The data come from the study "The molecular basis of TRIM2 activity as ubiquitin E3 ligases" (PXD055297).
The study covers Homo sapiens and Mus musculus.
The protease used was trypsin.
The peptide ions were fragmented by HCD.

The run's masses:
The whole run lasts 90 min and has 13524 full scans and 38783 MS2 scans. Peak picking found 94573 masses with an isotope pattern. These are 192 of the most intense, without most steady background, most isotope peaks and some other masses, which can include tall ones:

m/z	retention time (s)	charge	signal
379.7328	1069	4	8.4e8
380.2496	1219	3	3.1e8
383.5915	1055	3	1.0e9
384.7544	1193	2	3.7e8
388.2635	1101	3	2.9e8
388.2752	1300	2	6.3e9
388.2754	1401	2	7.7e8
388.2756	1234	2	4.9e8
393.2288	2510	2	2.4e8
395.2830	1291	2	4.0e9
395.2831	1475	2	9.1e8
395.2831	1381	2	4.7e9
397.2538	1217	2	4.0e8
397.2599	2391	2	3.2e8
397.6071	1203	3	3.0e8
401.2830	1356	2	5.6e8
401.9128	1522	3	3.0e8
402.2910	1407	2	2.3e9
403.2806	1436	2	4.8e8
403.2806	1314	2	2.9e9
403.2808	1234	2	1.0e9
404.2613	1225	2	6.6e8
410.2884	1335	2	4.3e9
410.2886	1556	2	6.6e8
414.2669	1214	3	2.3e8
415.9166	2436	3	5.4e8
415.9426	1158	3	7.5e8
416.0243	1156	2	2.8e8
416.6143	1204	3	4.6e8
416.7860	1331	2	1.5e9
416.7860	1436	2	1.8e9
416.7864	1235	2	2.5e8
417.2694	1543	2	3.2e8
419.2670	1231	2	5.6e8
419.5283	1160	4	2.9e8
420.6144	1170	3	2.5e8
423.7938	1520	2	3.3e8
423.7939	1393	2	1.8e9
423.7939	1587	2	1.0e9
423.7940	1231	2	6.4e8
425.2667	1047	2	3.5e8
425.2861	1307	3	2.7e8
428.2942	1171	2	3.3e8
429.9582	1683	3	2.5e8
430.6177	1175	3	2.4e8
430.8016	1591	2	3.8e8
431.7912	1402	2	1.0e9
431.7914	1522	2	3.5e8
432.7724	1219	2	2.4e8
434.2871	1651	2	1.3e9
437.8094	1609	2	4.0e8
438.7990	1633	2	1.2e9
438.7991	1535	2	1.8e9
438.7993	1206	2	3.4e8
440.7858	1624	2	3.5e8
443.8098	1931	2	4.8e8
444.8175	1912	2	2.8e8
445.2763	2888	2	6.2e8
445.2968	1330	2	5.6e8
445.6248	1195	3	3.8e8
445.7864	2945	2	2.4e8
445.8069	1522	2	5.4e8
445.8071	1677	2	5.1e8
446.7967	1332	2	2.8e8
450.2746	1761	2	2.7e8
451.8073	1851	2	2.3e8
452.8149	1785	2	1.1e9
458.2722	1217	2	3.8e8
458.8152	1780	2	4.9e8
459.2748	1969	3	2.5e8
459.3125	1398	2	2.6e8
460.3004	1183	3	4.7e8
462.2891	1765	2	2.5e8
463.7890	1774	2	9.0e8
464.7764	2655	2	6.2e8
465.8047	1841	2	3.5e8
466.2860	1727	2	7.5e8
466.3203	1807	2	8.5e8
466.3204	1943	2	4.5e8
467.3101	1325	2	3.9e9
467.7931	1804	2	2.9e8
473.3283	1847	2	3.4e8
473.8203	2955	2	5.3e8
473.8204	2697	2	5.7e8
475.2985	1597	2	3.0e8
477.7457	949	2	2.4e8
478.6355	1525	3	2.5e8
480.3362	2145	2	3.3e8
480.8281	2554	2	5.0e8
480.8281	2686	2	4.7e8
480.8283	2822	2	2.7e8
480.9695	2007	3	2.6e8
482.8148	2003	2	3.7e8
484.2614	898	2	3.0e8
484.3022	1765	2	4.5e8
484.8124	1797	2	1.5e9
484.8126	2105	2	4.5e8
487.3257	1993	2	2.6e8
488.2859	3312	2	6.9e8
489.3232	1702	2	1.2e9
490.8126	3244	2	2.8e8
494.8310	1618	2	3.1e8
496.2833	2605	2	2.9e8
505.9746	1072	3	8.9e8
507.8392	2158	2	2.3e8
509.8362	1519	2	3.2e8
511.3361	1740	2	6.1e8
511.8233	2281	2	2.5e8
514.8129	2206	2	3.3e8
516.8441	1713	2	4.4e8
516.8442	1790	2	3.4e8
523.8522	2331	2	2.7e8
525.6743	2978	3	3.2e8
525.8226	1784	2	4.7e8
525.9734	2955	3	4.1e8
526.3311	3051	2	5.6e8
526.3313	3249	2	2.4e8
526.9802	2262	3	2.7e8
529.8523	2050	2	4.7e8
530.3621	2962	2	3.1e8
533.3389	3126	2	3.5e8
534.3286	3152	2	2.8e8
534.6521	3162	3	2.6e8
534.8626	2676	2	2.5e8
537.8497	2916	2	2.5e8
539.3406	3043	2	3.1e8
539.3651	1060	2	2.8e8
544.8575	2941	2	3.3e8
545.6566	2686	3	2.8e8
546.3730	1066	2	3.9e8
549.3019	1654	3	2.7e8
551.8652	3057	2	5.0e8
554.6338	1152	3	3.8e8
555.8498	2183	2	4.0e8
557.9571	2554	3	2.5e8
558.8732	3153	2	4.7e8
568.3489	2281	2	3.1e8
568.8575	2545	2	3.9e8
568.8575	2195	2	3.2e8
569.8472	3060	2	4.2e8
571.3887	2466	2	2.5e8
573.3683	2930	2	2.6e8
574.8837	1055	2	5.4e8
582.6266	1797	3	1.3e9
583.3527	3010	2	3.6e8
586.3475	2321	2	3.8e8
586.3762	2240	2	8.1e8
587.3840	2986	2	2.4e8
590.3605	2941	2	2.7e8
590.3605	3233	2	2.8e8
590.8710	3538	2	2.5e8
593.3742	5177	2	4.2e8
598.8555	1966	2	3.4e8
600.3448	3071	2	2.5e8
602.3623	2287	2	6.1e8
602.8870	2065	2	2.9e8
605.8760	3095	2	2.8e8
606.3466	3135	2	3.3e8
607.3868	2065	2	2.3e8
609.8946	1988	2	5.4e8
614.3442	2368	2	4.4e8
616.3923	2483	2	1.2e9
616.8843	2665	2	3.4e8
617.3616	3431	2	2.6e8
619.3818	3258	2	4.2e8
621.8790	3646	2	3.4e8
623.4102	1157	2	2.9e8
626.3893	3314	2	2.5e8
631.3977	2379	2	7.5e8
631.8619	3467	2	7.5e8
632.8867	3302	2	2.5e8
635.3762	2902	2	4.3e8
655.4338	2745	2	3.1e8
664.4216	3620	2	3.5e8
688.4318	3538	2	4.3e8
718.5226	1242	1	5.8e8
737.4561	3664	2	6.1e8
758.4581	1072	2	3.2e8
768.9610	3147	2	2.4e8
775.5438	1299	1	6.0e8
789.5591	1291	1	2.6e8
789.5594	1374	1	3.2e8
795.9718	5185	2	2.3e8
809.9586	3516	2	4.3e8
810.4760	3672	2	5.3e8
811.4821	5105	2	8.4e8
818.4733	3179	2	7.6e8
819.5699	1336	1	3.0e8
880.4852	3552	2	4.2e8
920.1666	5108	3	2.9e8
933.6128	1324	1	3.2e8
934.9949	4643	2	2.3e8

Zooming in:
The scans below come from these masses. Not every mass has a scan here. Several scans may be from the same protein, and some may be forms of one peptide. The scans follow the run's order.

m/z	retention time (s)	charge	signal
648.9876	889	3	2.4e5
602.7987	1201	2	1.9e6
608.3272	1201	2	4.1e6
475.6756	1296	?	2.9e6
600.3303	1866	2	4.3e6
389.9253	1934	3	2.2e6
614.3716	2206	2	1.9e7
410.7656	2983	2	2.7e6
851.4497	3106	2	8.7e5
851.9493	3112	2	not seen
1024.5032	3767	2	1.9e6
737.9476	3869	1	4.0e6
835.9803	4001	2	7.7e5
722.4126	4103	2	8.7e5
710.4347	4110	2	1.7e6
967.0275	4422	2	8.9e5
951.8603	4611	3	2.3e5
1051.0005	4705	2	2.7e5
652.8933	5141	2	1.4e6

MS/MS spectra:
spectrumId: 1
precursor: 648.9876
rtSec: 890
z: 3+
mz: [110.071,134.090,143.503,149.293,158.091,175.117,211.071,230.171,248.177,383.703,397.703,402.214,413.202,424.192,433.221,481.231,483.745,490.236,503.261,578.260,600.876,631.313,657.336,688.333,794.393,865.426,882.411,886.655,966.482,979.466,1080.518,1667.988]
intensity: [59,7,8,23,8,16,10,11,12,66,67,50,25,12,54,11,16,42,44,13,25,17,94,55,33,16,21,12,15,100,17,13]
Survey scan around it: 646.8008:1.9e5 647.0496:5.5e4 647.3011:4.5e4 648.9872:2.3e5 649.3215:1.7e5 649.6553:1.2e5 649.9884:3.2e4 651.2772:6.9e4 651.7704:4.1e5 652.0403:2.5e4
Candidate peptides:
* (+229.16)-GDTPGHATPGHGGAT(-18.01)SSAR (0.25)
Protein: Splicing factor 3B subunit 1 (Sf3b1, Q99NB9), if the peptide is right
Annotated peaks: imm H (110.071), y1-NH3 (158.091), y1 (175.117), cleaved tag (230.171), b6^2 (397.703), b2 (402.214), y9^2 (413.202), b7^2 (433.221), y11-H2O^2 (481.231), b8^2 (483.745), y11^2 (490.236), b3 (503.261), y7 (631.313), b5 (657.336), y8 (688.333), b6 (794.393), b7 (865.426), y10 (882.411), b8 (966.482), y11 (979.466), y12 (1080.518)

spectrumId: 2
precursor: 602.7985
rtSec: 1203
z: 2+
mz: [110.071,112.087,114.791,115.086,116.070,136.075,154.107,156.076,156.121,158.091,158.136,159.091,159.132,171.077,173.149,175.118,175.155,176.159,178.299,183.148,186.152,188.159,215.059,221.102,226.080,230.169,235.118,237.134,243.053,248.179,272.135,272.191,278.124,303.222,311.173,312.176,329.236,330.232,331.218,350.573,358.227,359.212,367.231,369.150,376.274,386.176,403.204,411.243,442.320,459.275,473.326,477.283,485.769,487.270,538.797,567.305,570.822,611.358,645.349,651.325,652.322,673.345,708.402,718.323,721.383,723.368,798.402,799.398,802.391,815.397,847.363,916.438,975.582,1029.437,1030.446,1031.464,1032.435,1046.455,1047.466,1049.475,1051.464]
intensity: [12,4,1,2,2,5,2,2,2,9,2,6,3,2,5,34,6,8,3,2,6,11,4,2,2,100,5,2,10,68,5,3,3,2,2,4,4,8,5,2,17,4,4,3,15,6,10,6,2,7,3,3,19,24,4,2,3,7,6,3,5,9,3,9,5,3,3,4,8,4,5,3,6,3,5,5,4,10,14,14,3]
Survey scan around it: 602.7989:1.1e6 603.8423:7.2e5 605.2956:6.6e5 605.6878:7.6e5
Candidate peptides:
* (+229.16)-QEWENNR (0.99)
Protein: Carboxypeptidase D (Cpd, O89001)
Annotated peaks: imm R-NH3 (112.087), y1-NH3 (158.091), imm W (159.091), y1 (175.118), cleaved tag (230.169), y2-NH3 (272.135), a1 (330.232), b1 (358.227), y3-NH3 (386.176), y3 (403.204), a2 (459.275), b2 (487.270), a3 (645.349), b3 (673.345), y5 (718.323), b4 (802.391), y6 (847.363), b5 (916.438)

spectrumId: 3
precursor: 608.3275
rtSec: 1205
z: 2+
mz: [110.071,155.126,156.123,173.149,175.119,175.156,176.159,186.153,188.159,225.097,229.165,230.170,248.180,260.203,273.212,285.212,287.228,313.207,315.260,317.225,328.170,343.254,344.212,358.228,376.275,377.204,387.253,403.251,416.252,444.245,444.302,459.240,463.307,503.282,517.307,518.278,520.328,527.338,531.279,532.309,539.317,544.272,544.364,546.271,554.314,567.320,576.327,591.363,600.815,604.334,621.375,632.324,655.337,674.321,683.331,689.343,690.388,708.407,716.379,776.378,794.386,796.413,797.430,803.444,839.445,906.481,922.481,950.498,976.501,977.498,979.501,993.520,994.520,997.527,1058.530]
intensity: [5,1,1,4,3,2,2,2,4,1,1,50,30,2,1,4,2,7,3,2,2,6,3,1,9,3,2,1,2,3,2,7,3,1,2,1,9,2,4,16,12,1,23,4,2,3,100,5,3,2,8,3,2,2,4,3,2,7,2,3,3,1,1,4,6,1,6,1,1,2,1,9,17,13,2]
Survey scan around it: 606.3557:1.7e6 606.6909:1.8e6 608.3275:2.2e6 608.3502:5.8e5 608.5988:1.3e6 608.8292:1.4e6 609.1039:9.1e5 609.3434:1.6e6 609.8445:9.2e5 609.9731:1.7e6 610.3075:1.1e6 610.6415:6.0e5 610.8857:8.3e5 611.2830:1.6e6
Candidate peptides:
* (+229.16)-M(+15.99)MSTGSK(+229.16) (0.90)
Protein: Carboxypeptidase D (Cpd, O89001)
Annotated peaks: cleaved tag (230.170), y1 (376.275), b1 (377.204), b2-CH4SO (444.245), y2 (463.307), y3 (520.328), b3-CH4SO (531.279), parent-CH4SO^2 (576.327), y4 (621.375), b4-CH4SO (632.324), b5-CH4SO (689.343), y5 (708.407), b6-CH4SO (776.378), y6 (839.445)

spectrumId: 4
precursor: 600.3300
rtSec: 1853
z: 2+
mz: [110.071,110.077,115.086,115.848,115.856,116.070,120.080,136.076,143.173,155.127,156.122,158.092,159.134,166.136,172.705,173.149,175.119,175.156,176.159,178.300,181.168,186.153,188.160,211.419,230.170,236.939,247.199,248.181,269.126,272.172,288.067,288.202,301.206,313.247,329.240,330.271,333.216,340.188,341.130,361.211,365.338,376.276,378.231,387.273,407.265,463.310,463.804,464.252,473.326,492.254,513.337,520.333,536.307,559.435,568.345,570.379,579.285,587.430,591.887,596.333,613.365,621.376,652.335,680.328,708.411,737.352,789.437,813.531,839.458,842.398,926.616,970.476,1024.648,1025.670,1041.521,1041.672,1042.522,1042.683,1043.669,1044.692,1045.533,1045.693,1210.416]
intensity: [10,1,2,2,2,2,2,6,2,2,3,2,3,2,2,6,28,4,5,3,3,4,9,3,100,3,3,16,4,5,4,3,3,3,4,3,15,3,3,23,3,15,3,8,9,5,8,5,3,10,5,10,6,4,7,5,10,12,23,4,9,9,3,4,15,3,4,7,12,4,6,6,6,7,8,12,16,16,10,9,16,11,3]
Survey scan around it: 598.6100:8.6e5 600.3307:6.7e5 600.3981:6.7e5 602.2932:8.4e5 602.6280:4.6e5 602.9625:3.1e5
Against scan 3, the neutral mass is about 15.99 Da lighter. Shared peaks include scan 3's y1, y2, y3, y4, y5 and y6. Shifted by that mass: that scan's b1 to 361.211.
Candidate peptides:
* (+229.16)-MMSTGSK(+229.16) (0.99)
Protein: Carboxypeptidase D (Cpd, O89001)
Annotated peaks: cleaved tag (230.170), a1 (333.216), b1 (361.211), y1 (376.276), y2 (463.310), a2 (464.252), b2 (492.254), y3 (520.333), b3 (579.285), y4 (621.376), a4 (652.335), b4 (680.328), y5 (708.411), b5 (737.352), y6 (839.458)

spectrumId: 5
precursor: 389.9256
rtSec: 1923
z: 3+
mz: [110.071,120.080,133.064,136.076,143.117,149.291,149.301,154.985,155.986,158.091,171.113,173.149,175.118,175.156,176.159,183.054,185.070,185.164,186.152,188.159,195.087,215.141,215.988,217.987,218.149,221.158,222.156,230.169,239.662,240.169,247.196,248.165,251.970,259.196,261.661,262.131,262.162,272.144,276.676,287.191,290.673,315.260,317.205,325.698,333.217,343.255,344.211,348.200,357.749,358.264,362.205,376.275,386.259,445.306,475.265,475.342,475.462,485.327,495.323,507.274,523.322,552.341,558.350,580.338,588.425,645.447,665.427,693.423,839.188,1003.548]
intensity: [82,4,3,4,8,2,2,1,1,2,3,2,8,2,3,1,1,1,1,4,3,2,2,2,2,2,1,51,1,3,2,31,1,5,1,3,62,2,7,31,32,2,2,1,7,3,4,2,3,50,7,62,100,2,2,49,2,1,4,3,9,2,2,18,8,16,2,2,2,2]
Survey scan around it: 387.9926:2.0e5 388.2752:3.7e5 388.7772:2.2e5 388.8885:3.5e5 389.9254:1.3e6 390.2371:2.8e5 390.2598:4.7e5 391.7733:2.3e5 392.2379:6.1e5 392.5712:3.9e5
Candidate peptides:
* (+229.16)-GVHGLVK(+229.16) (0.99)
Protein: Carboxypeptidase D (Cpd, O89001)
Annotated peaks: imm H (110.071), int. GL-CO (143.117), int. GL (171.113), int. HG (195.087), cleaved tag (230.169), a1 (259.196), b3^2 (262.162), b1 (287.191), b4^2 (290.673), a2 (358.264), y1 (376.275), b2 (386.259), y2 (475.342), a3 (495.323), b3 (523.322), a4 (552.341), b4 (580.338), y3 (588.425), y4 (645.447), a5 (665.427), b5 (693.423)

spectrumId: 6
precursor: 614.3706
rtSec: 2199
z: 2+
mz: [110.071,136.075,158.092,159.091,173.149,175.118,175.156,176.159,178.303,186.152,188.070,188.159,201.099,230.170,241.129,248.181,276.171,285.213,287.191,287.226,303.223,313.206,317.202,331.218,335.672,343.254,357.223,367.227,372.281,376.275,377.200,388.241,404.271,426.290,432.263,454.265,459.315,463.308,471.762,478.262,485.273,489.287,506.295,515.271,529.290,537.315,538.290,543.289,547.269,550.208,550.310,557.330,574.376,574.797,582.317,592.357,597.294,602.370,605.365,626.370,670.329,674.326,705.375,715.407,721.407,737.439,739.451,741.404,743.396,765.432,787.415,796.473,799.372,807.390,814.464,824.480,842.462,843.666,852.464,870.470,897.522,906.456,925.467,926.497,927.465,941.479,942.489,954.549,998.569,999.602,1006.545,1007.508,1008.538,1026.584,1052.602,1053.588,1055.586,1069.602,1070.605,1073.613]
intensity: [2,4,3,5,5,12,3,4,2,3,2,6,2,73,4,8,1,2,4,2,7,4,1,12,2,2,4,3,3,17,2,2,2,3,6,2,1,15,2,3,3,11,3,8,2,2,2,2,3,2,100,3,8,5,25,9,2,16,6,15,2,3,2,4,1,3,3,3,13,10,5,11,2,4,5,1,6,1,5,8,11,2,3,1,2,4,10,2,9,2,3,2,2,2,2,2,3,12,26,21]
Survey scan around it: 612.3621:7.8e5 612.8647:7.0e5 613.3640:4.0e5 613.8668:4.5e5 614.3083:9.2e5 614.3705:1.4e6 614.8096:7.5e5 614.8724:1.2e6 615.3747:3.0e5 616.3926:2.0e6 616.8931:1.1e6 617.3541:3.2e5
Candidate peptides:
* (+229.16)-TTGLYSK(+229.16) (0.99)
Protein: Carboxypeptidase D (Cpd, O89001)
Annotated peaks: imm Y (136.075), cleaved tag (230.170), a1 (303.223), b1 (331.218), y1 (376.275), a2 (404.271), b2 (432.263), y2 (463.308), b3 (489.287), a4 (574.376), b4 (602.370), parent-H2O^2 (605.365), y3 (626.370), a5 (737.439), y4 (739.451), b5 (765.432), y5 (796.473), b6 (852.464), y6 (897.522)

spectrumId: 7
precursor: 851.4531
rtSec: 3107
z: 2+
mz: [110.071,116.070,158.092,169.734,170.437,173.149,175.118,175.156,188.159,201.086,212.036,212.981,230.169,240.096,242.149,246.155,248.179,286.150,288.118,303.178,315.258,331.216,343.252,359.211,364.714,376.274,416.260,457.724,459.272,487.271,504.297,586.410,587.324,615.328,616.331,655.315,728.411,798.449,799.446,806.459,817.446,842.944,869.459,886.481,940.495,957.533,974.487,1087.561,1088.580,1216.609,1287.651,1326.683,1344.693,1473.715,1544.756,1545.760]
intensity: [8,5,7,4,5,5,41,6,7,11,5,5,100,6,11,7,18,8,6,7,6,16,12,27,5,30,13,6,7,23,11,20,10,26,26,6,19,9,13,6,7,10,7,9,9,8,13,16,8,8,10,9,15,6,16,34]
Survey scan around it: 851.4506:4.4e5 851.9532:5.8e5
Candidate peptides:
* (+229.16)-EQQLASAEAELQR (0.99)
Protein: Centrosomal protein of 120 kDa (Cep120, Q7TSG1)
Annotated peaks: y1-NH3 (158.092), y1 (175.118), int. AE (201.086), cleaved tag (230.169), int. QL (242.149), y2-NH3 (286.150), int. SAE (288.118), y2 (303.178), a1 (331.216), b1 (359.211), y3 (416.260), a2 (459.272), b2 (487.271), a3 (587.324), b3 (615.328), y5 (616.331), b4 (728.411), b5 (799.446), parent-NH3^2 (842.944), b6-NH3 (869.459), b6 (886.481), b7-NH3 (940.495), b7 (957.533), y9 (974.487), y10 (1087.561)

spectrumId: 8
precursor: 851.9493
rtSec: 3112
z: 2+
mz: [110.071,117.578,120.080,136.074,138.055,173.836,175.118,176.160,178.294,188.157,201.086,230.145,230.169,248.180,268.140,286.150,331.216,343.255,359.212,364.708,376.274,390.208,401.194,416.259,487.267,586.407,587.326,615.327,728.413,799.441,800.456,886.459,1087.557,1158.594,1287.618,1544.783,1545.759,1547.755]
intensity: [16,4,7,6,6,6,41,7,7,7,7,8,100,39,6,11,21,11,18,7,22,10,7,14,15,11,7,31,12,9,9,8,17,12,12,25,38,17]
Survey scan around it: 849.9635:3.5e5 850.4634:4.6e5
Candidate peptides:
* (+229.16)-EQQLASAEAELQR isolated at M+1 (0.90)
Protein: Centrosomal protein of 120 kDa (Cep120, Q7TSG1)
Annotated peaks: y1 (175.118), cleaved tag (230.169), y2-NH3 (286.150), a1 (331.216), b1 (359.212), y3 (416.259), b2 (487.267), a3 (587.326), b3 (615.327), b4 (728.413), b5 (799.441), y10 (1087.557)

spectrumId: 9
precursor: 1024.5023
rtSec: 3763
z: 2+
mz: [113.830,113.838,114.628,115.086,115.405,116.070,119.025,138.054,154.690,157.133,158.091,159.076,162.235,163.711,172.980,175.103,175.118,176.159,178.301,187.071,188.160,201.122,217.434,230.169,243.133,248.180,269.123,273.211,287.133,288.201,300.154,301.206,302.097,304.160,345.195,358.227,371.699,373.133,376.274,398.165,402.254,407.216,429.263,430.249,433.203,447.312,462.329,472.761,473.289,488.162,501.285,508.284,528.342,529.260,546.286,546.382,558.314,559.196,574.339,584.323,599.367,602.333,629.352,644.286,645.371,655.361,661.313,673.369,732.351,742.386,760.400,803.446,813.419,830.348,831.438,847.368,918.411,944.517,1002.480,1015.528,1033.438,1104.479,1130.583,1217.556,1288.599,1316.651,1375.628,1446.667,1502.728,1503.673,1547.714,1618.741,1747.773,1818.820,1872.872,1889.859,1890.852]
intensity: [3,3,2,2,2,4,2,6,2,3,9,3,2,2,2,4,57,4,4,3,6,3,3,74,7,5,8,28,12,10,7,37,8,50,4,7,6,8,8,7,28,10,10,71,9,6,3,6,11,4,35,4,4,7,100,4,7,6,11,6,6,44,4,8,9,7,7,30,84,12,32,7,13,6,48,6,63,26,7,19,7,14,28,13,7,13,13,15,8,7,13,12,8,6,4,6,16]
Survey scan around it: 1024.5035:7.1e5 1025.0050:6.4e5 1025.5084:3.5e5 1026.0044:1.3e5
Candidate peptides:
* (+229.16)-AEATASALADADADLEER (0.99)
Protein: Charged multivesicular body protein 2a (Chmp2a, Q9DB34)
Annotated peaks: y1-NH3 (158.091), int. AS (159.076), y1 (175.118), int. AD (187.071), cleaved tag (230.169), int. LE (243.133), a1 (273.211), y2-NH3 (287.133), int. LAD (300.154), b1 (301.206), int. DAD (302.097), y2 (304.160), int. ADAD (373.133), a2 (402.254), b2 (430.249), y3 (433.203), a3 (473.289), b3 (501.285), y4-NH3 (529.260), y4 (546.286), a4 (574.339), b4-H2O (584.323), b4 (602.333), y5-NH3 (644.286), a5 (645.371), b5-H2O (655.361), y5 (661.313), b5 (673.369), y6 (732.351), b6-H2O (742.386), b6 (760.400), a7 (803.446), b7-H2O (813.419), y7-NH3 (830.348), b7 (831.438), y7 (847.368), y8 (918.411), b8 (944.517), y9 (1033.438), y10 (1104.479), b10 (1130.583), y11 (1217.556), y12 (1288.599), b12 (1316.651), y13 (1375.628), y14 (1446.667), y15 (1547.714), y16 (1618.741)

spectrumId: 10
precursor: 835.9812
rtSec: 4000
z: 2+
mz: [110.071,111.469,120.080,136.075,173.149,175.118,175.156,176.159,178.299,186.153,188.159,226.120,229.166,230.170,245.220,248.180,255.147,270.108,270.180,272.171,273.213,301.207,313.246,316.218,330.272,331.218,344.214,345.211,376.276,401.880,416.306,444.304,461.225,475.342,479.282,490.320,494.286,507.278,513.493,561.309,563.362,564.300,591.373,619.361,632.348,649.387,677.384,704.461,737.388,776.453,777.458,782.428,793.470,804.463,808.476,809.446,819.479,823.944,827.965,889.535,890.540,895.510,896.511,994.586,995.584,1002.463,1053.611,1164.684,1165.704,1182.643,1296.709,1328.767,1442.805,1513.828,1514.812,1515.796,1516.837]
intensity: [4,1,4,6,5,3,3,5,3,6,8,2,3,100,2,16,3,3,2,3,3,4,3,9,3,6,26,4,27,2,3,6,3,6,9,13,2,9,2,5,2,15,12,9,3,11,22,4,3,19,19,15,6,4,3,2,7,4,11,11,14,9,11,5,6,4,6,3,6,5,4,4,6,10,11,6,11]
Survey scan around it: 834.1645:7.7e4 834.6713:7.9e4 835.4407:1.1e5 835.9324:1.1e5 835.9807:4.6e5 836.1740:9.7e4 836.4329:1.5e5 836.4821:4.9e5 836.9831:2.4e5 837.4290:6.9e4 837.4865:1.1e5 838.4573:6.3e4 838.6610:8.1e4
Candidate peptides:
* (+229.16)-NYGLVLYENK(+229.16) (0.99)
Protein: Protein Niban 2 (Niban2, Q8R1F1)
Annotated peaks: imm Y (136.075), cleaved tag (230.170), int. GLV (270.180), a1 (316.218), b1 (344.214), y1 (376.276), a2 (479.282), y2 (490.320), b2 (507.278), b3 (564.300), y3 (619.361), a4 (649.387), b4 (677.384), b5 (776.453), b5 M+1 (777.458), y4 (782.428), b6 (889.535), y5 (895.510), y6 (994.586), y8 (1164.684)

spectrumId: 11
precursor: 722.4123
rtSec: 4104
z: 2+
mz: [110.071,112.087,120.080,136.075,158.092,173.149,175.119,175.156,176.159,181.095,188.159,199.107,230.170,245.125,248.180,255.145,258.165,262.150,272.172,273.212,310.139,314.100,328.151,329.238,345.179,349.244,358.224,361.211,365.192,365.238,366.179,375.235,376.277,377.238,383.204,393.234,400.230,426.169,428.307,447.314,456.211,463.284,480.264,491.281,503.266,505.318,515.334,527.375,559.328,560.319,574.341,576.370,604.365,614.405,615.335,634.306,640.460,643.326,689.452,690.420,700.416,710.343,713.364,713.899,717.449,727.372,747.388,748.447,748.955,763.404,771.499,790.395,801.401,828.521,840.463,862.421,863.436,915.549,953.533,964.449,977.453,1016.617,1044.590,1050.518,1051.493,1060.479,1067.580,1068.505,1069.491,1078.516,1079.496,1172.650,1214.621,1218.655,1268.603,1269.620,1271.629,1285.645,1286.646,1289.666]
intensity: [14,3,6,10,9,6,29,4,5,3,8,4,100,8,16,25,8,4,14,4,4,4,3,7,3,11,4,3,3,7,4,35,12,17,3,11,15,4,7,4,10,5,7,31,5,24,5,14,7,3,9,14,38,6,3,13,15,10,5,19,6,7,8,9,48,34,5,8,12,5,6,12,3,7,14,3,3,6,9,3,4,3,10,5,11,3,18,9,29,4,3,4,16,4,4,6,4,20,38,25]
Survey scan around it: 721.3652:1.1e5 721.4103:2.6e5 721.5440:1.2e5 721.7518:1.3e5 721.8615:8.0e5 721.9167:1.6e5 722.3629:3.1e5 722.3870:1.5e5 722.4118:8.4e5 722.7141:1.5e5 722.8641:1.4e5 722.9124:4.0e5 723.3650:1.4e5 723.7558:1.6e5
Candidate peptides:
* (+229.16)-FNLLPTEQPR (0.99)
Protein: Adrenocortical dysplasia protein (Acd, Q5EE38)
Annotated peaks: imm R-NH3 (112.087), imm F (120.080), y1-NH3 (158.092), y1 (175.119), cleaved tag (230.170), y2-NH3 (255.145), y2 (272.172), int. PTE-H2O (310.139), int. PTE (328.151), a1 (349.244), b1 (377.238), y3-NH3 (383.204), y3 (400.230), int. PTEQ (456.211), a2 (463.284), b2 (491.281), a3 (576.370), b3 (604.365), a4 (689.452), b4-NH3 (700.416), y6-NH3 (710.343), parent-NH3^2 (713.899), b4 (717.449), y6 (727.372), y7 (840.463), b6 (915.549), y8 (953.533), b7 (1044.590), y9 (1067.580), b8 (1172.650)

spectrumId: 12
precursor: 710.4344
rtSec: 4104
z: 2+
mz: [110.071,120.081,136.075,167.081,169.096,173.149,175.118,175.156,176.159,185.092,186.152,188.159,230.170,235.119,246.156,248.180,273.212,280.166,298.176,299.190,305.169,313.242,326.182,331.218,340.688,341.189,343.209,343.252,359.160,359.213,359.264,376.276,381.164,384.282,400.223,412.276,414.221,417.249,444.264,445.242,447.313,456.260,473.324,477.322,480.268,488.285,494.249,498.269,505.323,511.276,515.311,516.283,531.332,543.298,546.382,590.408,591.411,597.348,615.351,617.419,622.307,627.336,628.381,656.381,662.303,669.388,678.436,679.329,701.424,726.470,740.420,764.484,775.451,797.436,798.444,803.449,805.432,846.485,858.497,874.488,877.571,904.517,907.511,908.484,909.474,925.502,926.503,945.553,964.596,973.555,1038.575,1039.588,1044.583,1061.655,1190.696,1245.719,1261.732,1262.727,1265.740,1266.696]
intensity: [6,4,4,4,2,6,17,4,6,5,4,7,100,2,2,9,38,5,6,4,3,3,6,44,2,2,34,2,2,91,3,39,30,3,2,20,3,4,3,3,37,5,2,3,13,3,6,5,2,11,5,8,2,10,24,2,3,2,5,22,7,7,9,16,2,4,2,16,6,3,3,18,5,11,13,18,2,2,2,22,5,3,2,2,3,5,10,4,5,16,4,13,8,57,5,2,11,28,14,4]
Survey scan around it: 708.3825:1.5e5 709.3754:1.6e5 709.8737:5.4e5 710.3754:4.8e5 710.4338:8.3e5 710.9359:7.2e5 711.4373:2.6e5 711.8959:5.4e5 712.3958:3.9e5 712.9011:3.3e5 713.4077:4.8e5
Candidate peptides:
* (+229.16)-EPSLFAVAK(+229.16) (0.99)
Protein: Protein MON2 homolog (Mon2, Q80TL7)
Annotated peaks: imm F (120.081), int. PS-H2O (167.081), int. PS (185.092), cleaved tag (230.170), int. PSL-H2O (280.166), int. PSL (298.176), a1 (331.218), b1 (359.213), y1 (376.276), int. PSLF (445.242), y2 (447.313), b2 (456.260), int. PSLFA (516.283), y8^2 (531.332), b3 (543.298), y3 (546.382), int. PSLFAV (615.351), y4 (617.419), b4 (656.381), parent-H2O^2 (701.424), y5 (764.484), a5 (775.451), b5 (803.449), b6 (874.488), y6 (877.571), y7 (964.596), b7 (973.555), b8 (1044.583), y8 (1061.655)

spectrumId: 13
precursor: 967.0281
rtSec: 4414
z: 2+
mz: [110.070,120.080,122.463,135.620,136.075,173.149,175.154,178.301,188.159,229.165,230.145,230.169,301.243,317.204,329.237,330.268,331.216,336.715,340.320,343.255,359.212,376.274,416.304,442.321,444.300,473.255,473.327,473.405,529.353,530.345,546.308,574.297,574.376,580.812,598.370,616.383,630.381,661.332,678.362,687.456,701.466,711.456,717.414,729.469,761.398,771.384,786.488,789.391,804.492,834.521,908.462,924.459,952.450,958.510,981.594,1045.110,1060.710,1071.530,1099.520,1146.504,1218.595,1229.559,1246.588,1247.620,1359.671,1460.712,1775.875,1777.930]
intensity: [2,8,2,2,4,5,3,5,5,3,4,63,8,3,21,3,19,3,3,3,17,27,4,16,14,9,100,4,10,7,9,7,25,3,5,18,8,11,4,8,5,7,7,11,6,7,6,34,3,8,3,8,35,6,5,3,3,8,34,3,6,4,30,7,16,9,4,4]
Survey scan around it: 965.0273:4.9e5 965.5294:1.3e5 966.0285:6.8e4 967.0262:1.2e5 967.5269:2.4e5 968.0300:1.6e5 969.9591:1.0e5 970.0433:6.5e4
Candidate peptides:
* (+229.16)-ENTSQYFFITPK(+229.16) (0.99)
Protein: Structural maintenance of chromosomes protein 5 (Smc5, Q8CG46)
Annotated peaks: imm F (120.080), imm Y (136.075), cleaved tag (230.169), a1 (331.216), b1 (359.212), y1 (376.274), b2 (473.255), y2 (473.327), a3 (546.308), b3 (574.297), y3 (574.376), b4 (661.332), y4 (687.456), a5 (761.398), b5-H2O (771.384), b5 (789.391), y5 (834.521), a6 (924.459), b6 (952.450), parent-NH3^2 (958.510), y6 (981.594), a7 (1071.530), b7 (1099.520), a8 (1218.595), b8-NH3 (1229.559), b8 (1246.588), b9 (1359.671), b10 (1460.712)

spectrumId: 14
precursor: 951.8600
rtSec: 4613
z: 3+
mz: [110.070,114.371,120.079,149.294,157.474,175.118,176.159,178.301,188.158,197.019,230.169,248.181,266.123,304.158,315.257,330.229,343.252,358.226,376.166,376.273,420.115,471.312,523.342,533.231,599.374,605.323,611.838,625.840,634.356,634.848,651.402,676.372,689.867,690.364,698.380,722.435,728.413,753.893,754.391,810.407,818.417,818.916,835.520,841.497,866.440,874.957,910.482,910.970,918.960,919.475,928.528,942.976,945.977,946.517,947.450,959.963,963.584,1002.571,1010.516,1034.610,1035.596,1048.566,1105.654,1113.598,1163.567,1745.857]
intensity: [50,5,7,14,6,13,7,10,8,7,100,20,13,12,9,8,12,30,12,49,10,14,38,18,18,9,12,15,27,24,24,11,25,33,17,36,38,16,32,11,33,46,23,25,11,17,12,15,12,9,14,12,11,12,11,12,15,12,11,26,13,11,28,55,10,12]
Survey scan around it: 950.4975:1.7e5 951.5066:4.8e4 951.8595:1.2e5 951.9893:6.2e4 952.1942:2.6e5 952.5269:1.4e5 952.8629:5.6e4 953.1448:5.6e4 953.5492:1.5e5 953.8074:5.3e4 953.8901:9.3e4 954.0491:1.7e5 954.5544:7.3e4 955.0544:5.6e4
Candidate peptides:
* (+229.16)-QLQELSGQHQQELAAQLAQFK(+229.16) (0.99)
Protein: Centrobin (Cntrob, Q8CB62)
Annotated peaks: imm H (110.070), imm F (120.079), cleaved tag (230.169), int. QH (266.123), a1 (330.229), b1 (358.226), y1 (376.273), b2 (471.312), y2 (523.342), b3 (599.374), b9^2 (625.840), y3 (651.402), b10^2 (689.867), b10^2 M+1 (690.364), y4 (722.435), b4 (728.413), b11^2 (753.893), b12^2 (818.417), b12^2 M+1 (818.916), y5 (835.520), b5 (841.497), b13-NH3^2 (866.440), b13^2 (874.957), b14^2 (910.482), b6 (928.528), y6 (963.584), y7 (1034.610), y8 (1105.654), b8 (1113.598)

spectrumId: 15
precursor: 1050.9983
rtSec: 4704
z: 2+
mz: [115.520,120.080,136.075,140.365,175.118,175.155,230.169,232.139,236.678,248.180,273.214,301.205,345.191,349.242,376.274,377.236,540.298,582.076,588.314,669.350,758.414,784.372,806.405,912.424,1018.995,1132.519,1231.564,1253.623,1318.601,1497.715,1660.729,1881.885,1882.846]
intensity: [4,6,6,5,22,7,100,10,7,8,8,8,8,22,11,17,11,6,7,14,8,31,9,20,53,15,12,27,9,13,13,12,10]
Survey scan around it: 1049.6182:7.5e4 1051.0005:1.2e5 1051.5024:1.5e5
Candidate peptides:
* (+229.16)-FYEDQYGVSLFNSM(+15.99)R (0.99)
Protein: Protein Niban 2 (Niban2, Q8R1F1)
Annotated peaks: imm F (120.080), imm Y (136.075), y1 (175.118), cleaved tag (230.169), a1 (349.242), b1 (377.236), b2 (540.298), b3 (669.350), b4 (784.372), y7-CH4SO (806.405), b5 (912.424), parent-CH4SO^2 (1018.995), b7 (1132.519), b8 (1231.564), y11-CH4SO (1253.623), b9 (1318.601)

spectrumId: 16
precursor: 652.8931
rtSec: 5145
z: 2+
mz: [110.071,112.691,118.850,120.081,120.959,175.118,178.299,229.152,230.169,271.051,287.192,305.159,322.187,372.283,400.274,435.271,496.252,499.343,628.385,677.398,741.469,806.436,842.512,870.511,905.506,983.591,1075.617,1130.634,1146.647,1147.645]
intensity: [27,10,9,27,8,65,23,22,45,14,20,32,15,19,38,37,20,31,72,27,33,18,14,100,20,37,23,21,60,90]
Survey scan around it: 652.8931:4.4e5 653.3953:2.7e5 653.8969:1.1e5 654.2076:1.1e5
Candidate peptides:
* (+229.16)-GLVEIELFR (0.99)
Protein: Structural maintenance of chromosomes protein 5 (Smc5, Q8CG46)
Annotated peaks: imm F (120.081), y1 (175.118), cleaved tag (230.169), b1 (287.192), y2-NH3 (305.159), y2 (322.187), a2 (372.283), b2 (400.274), y3 (435.271), b3 (499.343), b4 (628.385), y5 (677.398), b5 (741.469), y6 (806.436), a6 (842.512), b6 (870.511), y7 (905.506), b7 (983.591)

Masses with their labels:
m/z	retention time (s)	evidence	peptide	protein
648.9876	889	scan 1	(+229.16)-GDTPGHATPGHGGAT(-18.01)SSAR (only a guess)	Sf3b1, if the peptide is right
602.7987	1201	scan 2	(+229.16)-QEWENNR	Cpd
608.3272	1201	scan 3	(+229.16)-M(+15.99)MSTGSK(+229.16)	Cpd
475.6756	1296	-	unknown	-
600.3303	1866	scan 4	(+229.16)-MMSTGSK(+229.16)	Cpd
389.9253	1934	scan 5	(+229.16)-GVHGLVK(+229.16)	Cpd
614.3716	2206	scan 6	(+229.16)-TTGLYSK(+229.16)	Cpd
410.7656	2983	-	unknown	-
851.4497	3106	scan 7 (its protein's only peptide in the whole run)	(+229.16)-EQQLASAEAELQR	Cep120 (rests on one peptide)
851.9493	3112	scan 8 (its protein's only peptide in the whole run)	(+229.16)-EQQLASAEAELQR isolated at M+1	Cep120 (rests on one peptide)
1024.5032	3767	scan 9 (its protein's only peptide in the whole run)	(+229.16)-AEATASALADADADLEER	Chmp2a (rests on one peptide)
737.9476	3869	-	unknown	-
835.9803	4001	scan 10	(+229.16)-NYGLVLYENK(+229.16)	Niban2
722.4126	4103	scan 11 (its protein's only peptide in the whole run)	(+229.16)-FNLLPTEQPR	Acd (rests on one peptide)
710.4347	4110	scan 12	(+229.16)-EPSLFAVAK(+229.16)	Mon2
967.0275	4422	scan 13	(+229.16)-ENTSQYFFITPK(+229.16)	Smc5
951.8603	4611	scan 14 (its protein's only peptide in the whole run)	(+229.16)-QLQELSGQHQQELAAQLAQFK(+229.16)	Cntrob (rests on one peptide)
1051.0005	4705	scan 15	(+229.16)-FYEDQYGVSLFNSM(+15.99)R	Niban2
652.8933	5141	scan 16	(+229.16)-GLVEIELFR	Smc5

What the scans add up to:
- Scans 2, 3, 4, 5 and 6: 4 peptides of Carboxypeptidase D (Cpd, O89001). These scans cover residues 274-280, 363-369, 1211-1217 and 1347-1353 of its 1377 residues.
- Scans 10 and 15: 2 peptides of Protein Niban 2 (Niban2, Q8R1F1). These scans cover residues 31-45 and 95-104 of its 749 residues.
- Scans 13 and 16: 2 peptides of Structural maintenance of chromosomes protein 5 (Smc5, Q8CG46). These scans cover residues 121-129 and 1044-1055 of its 1101 residues.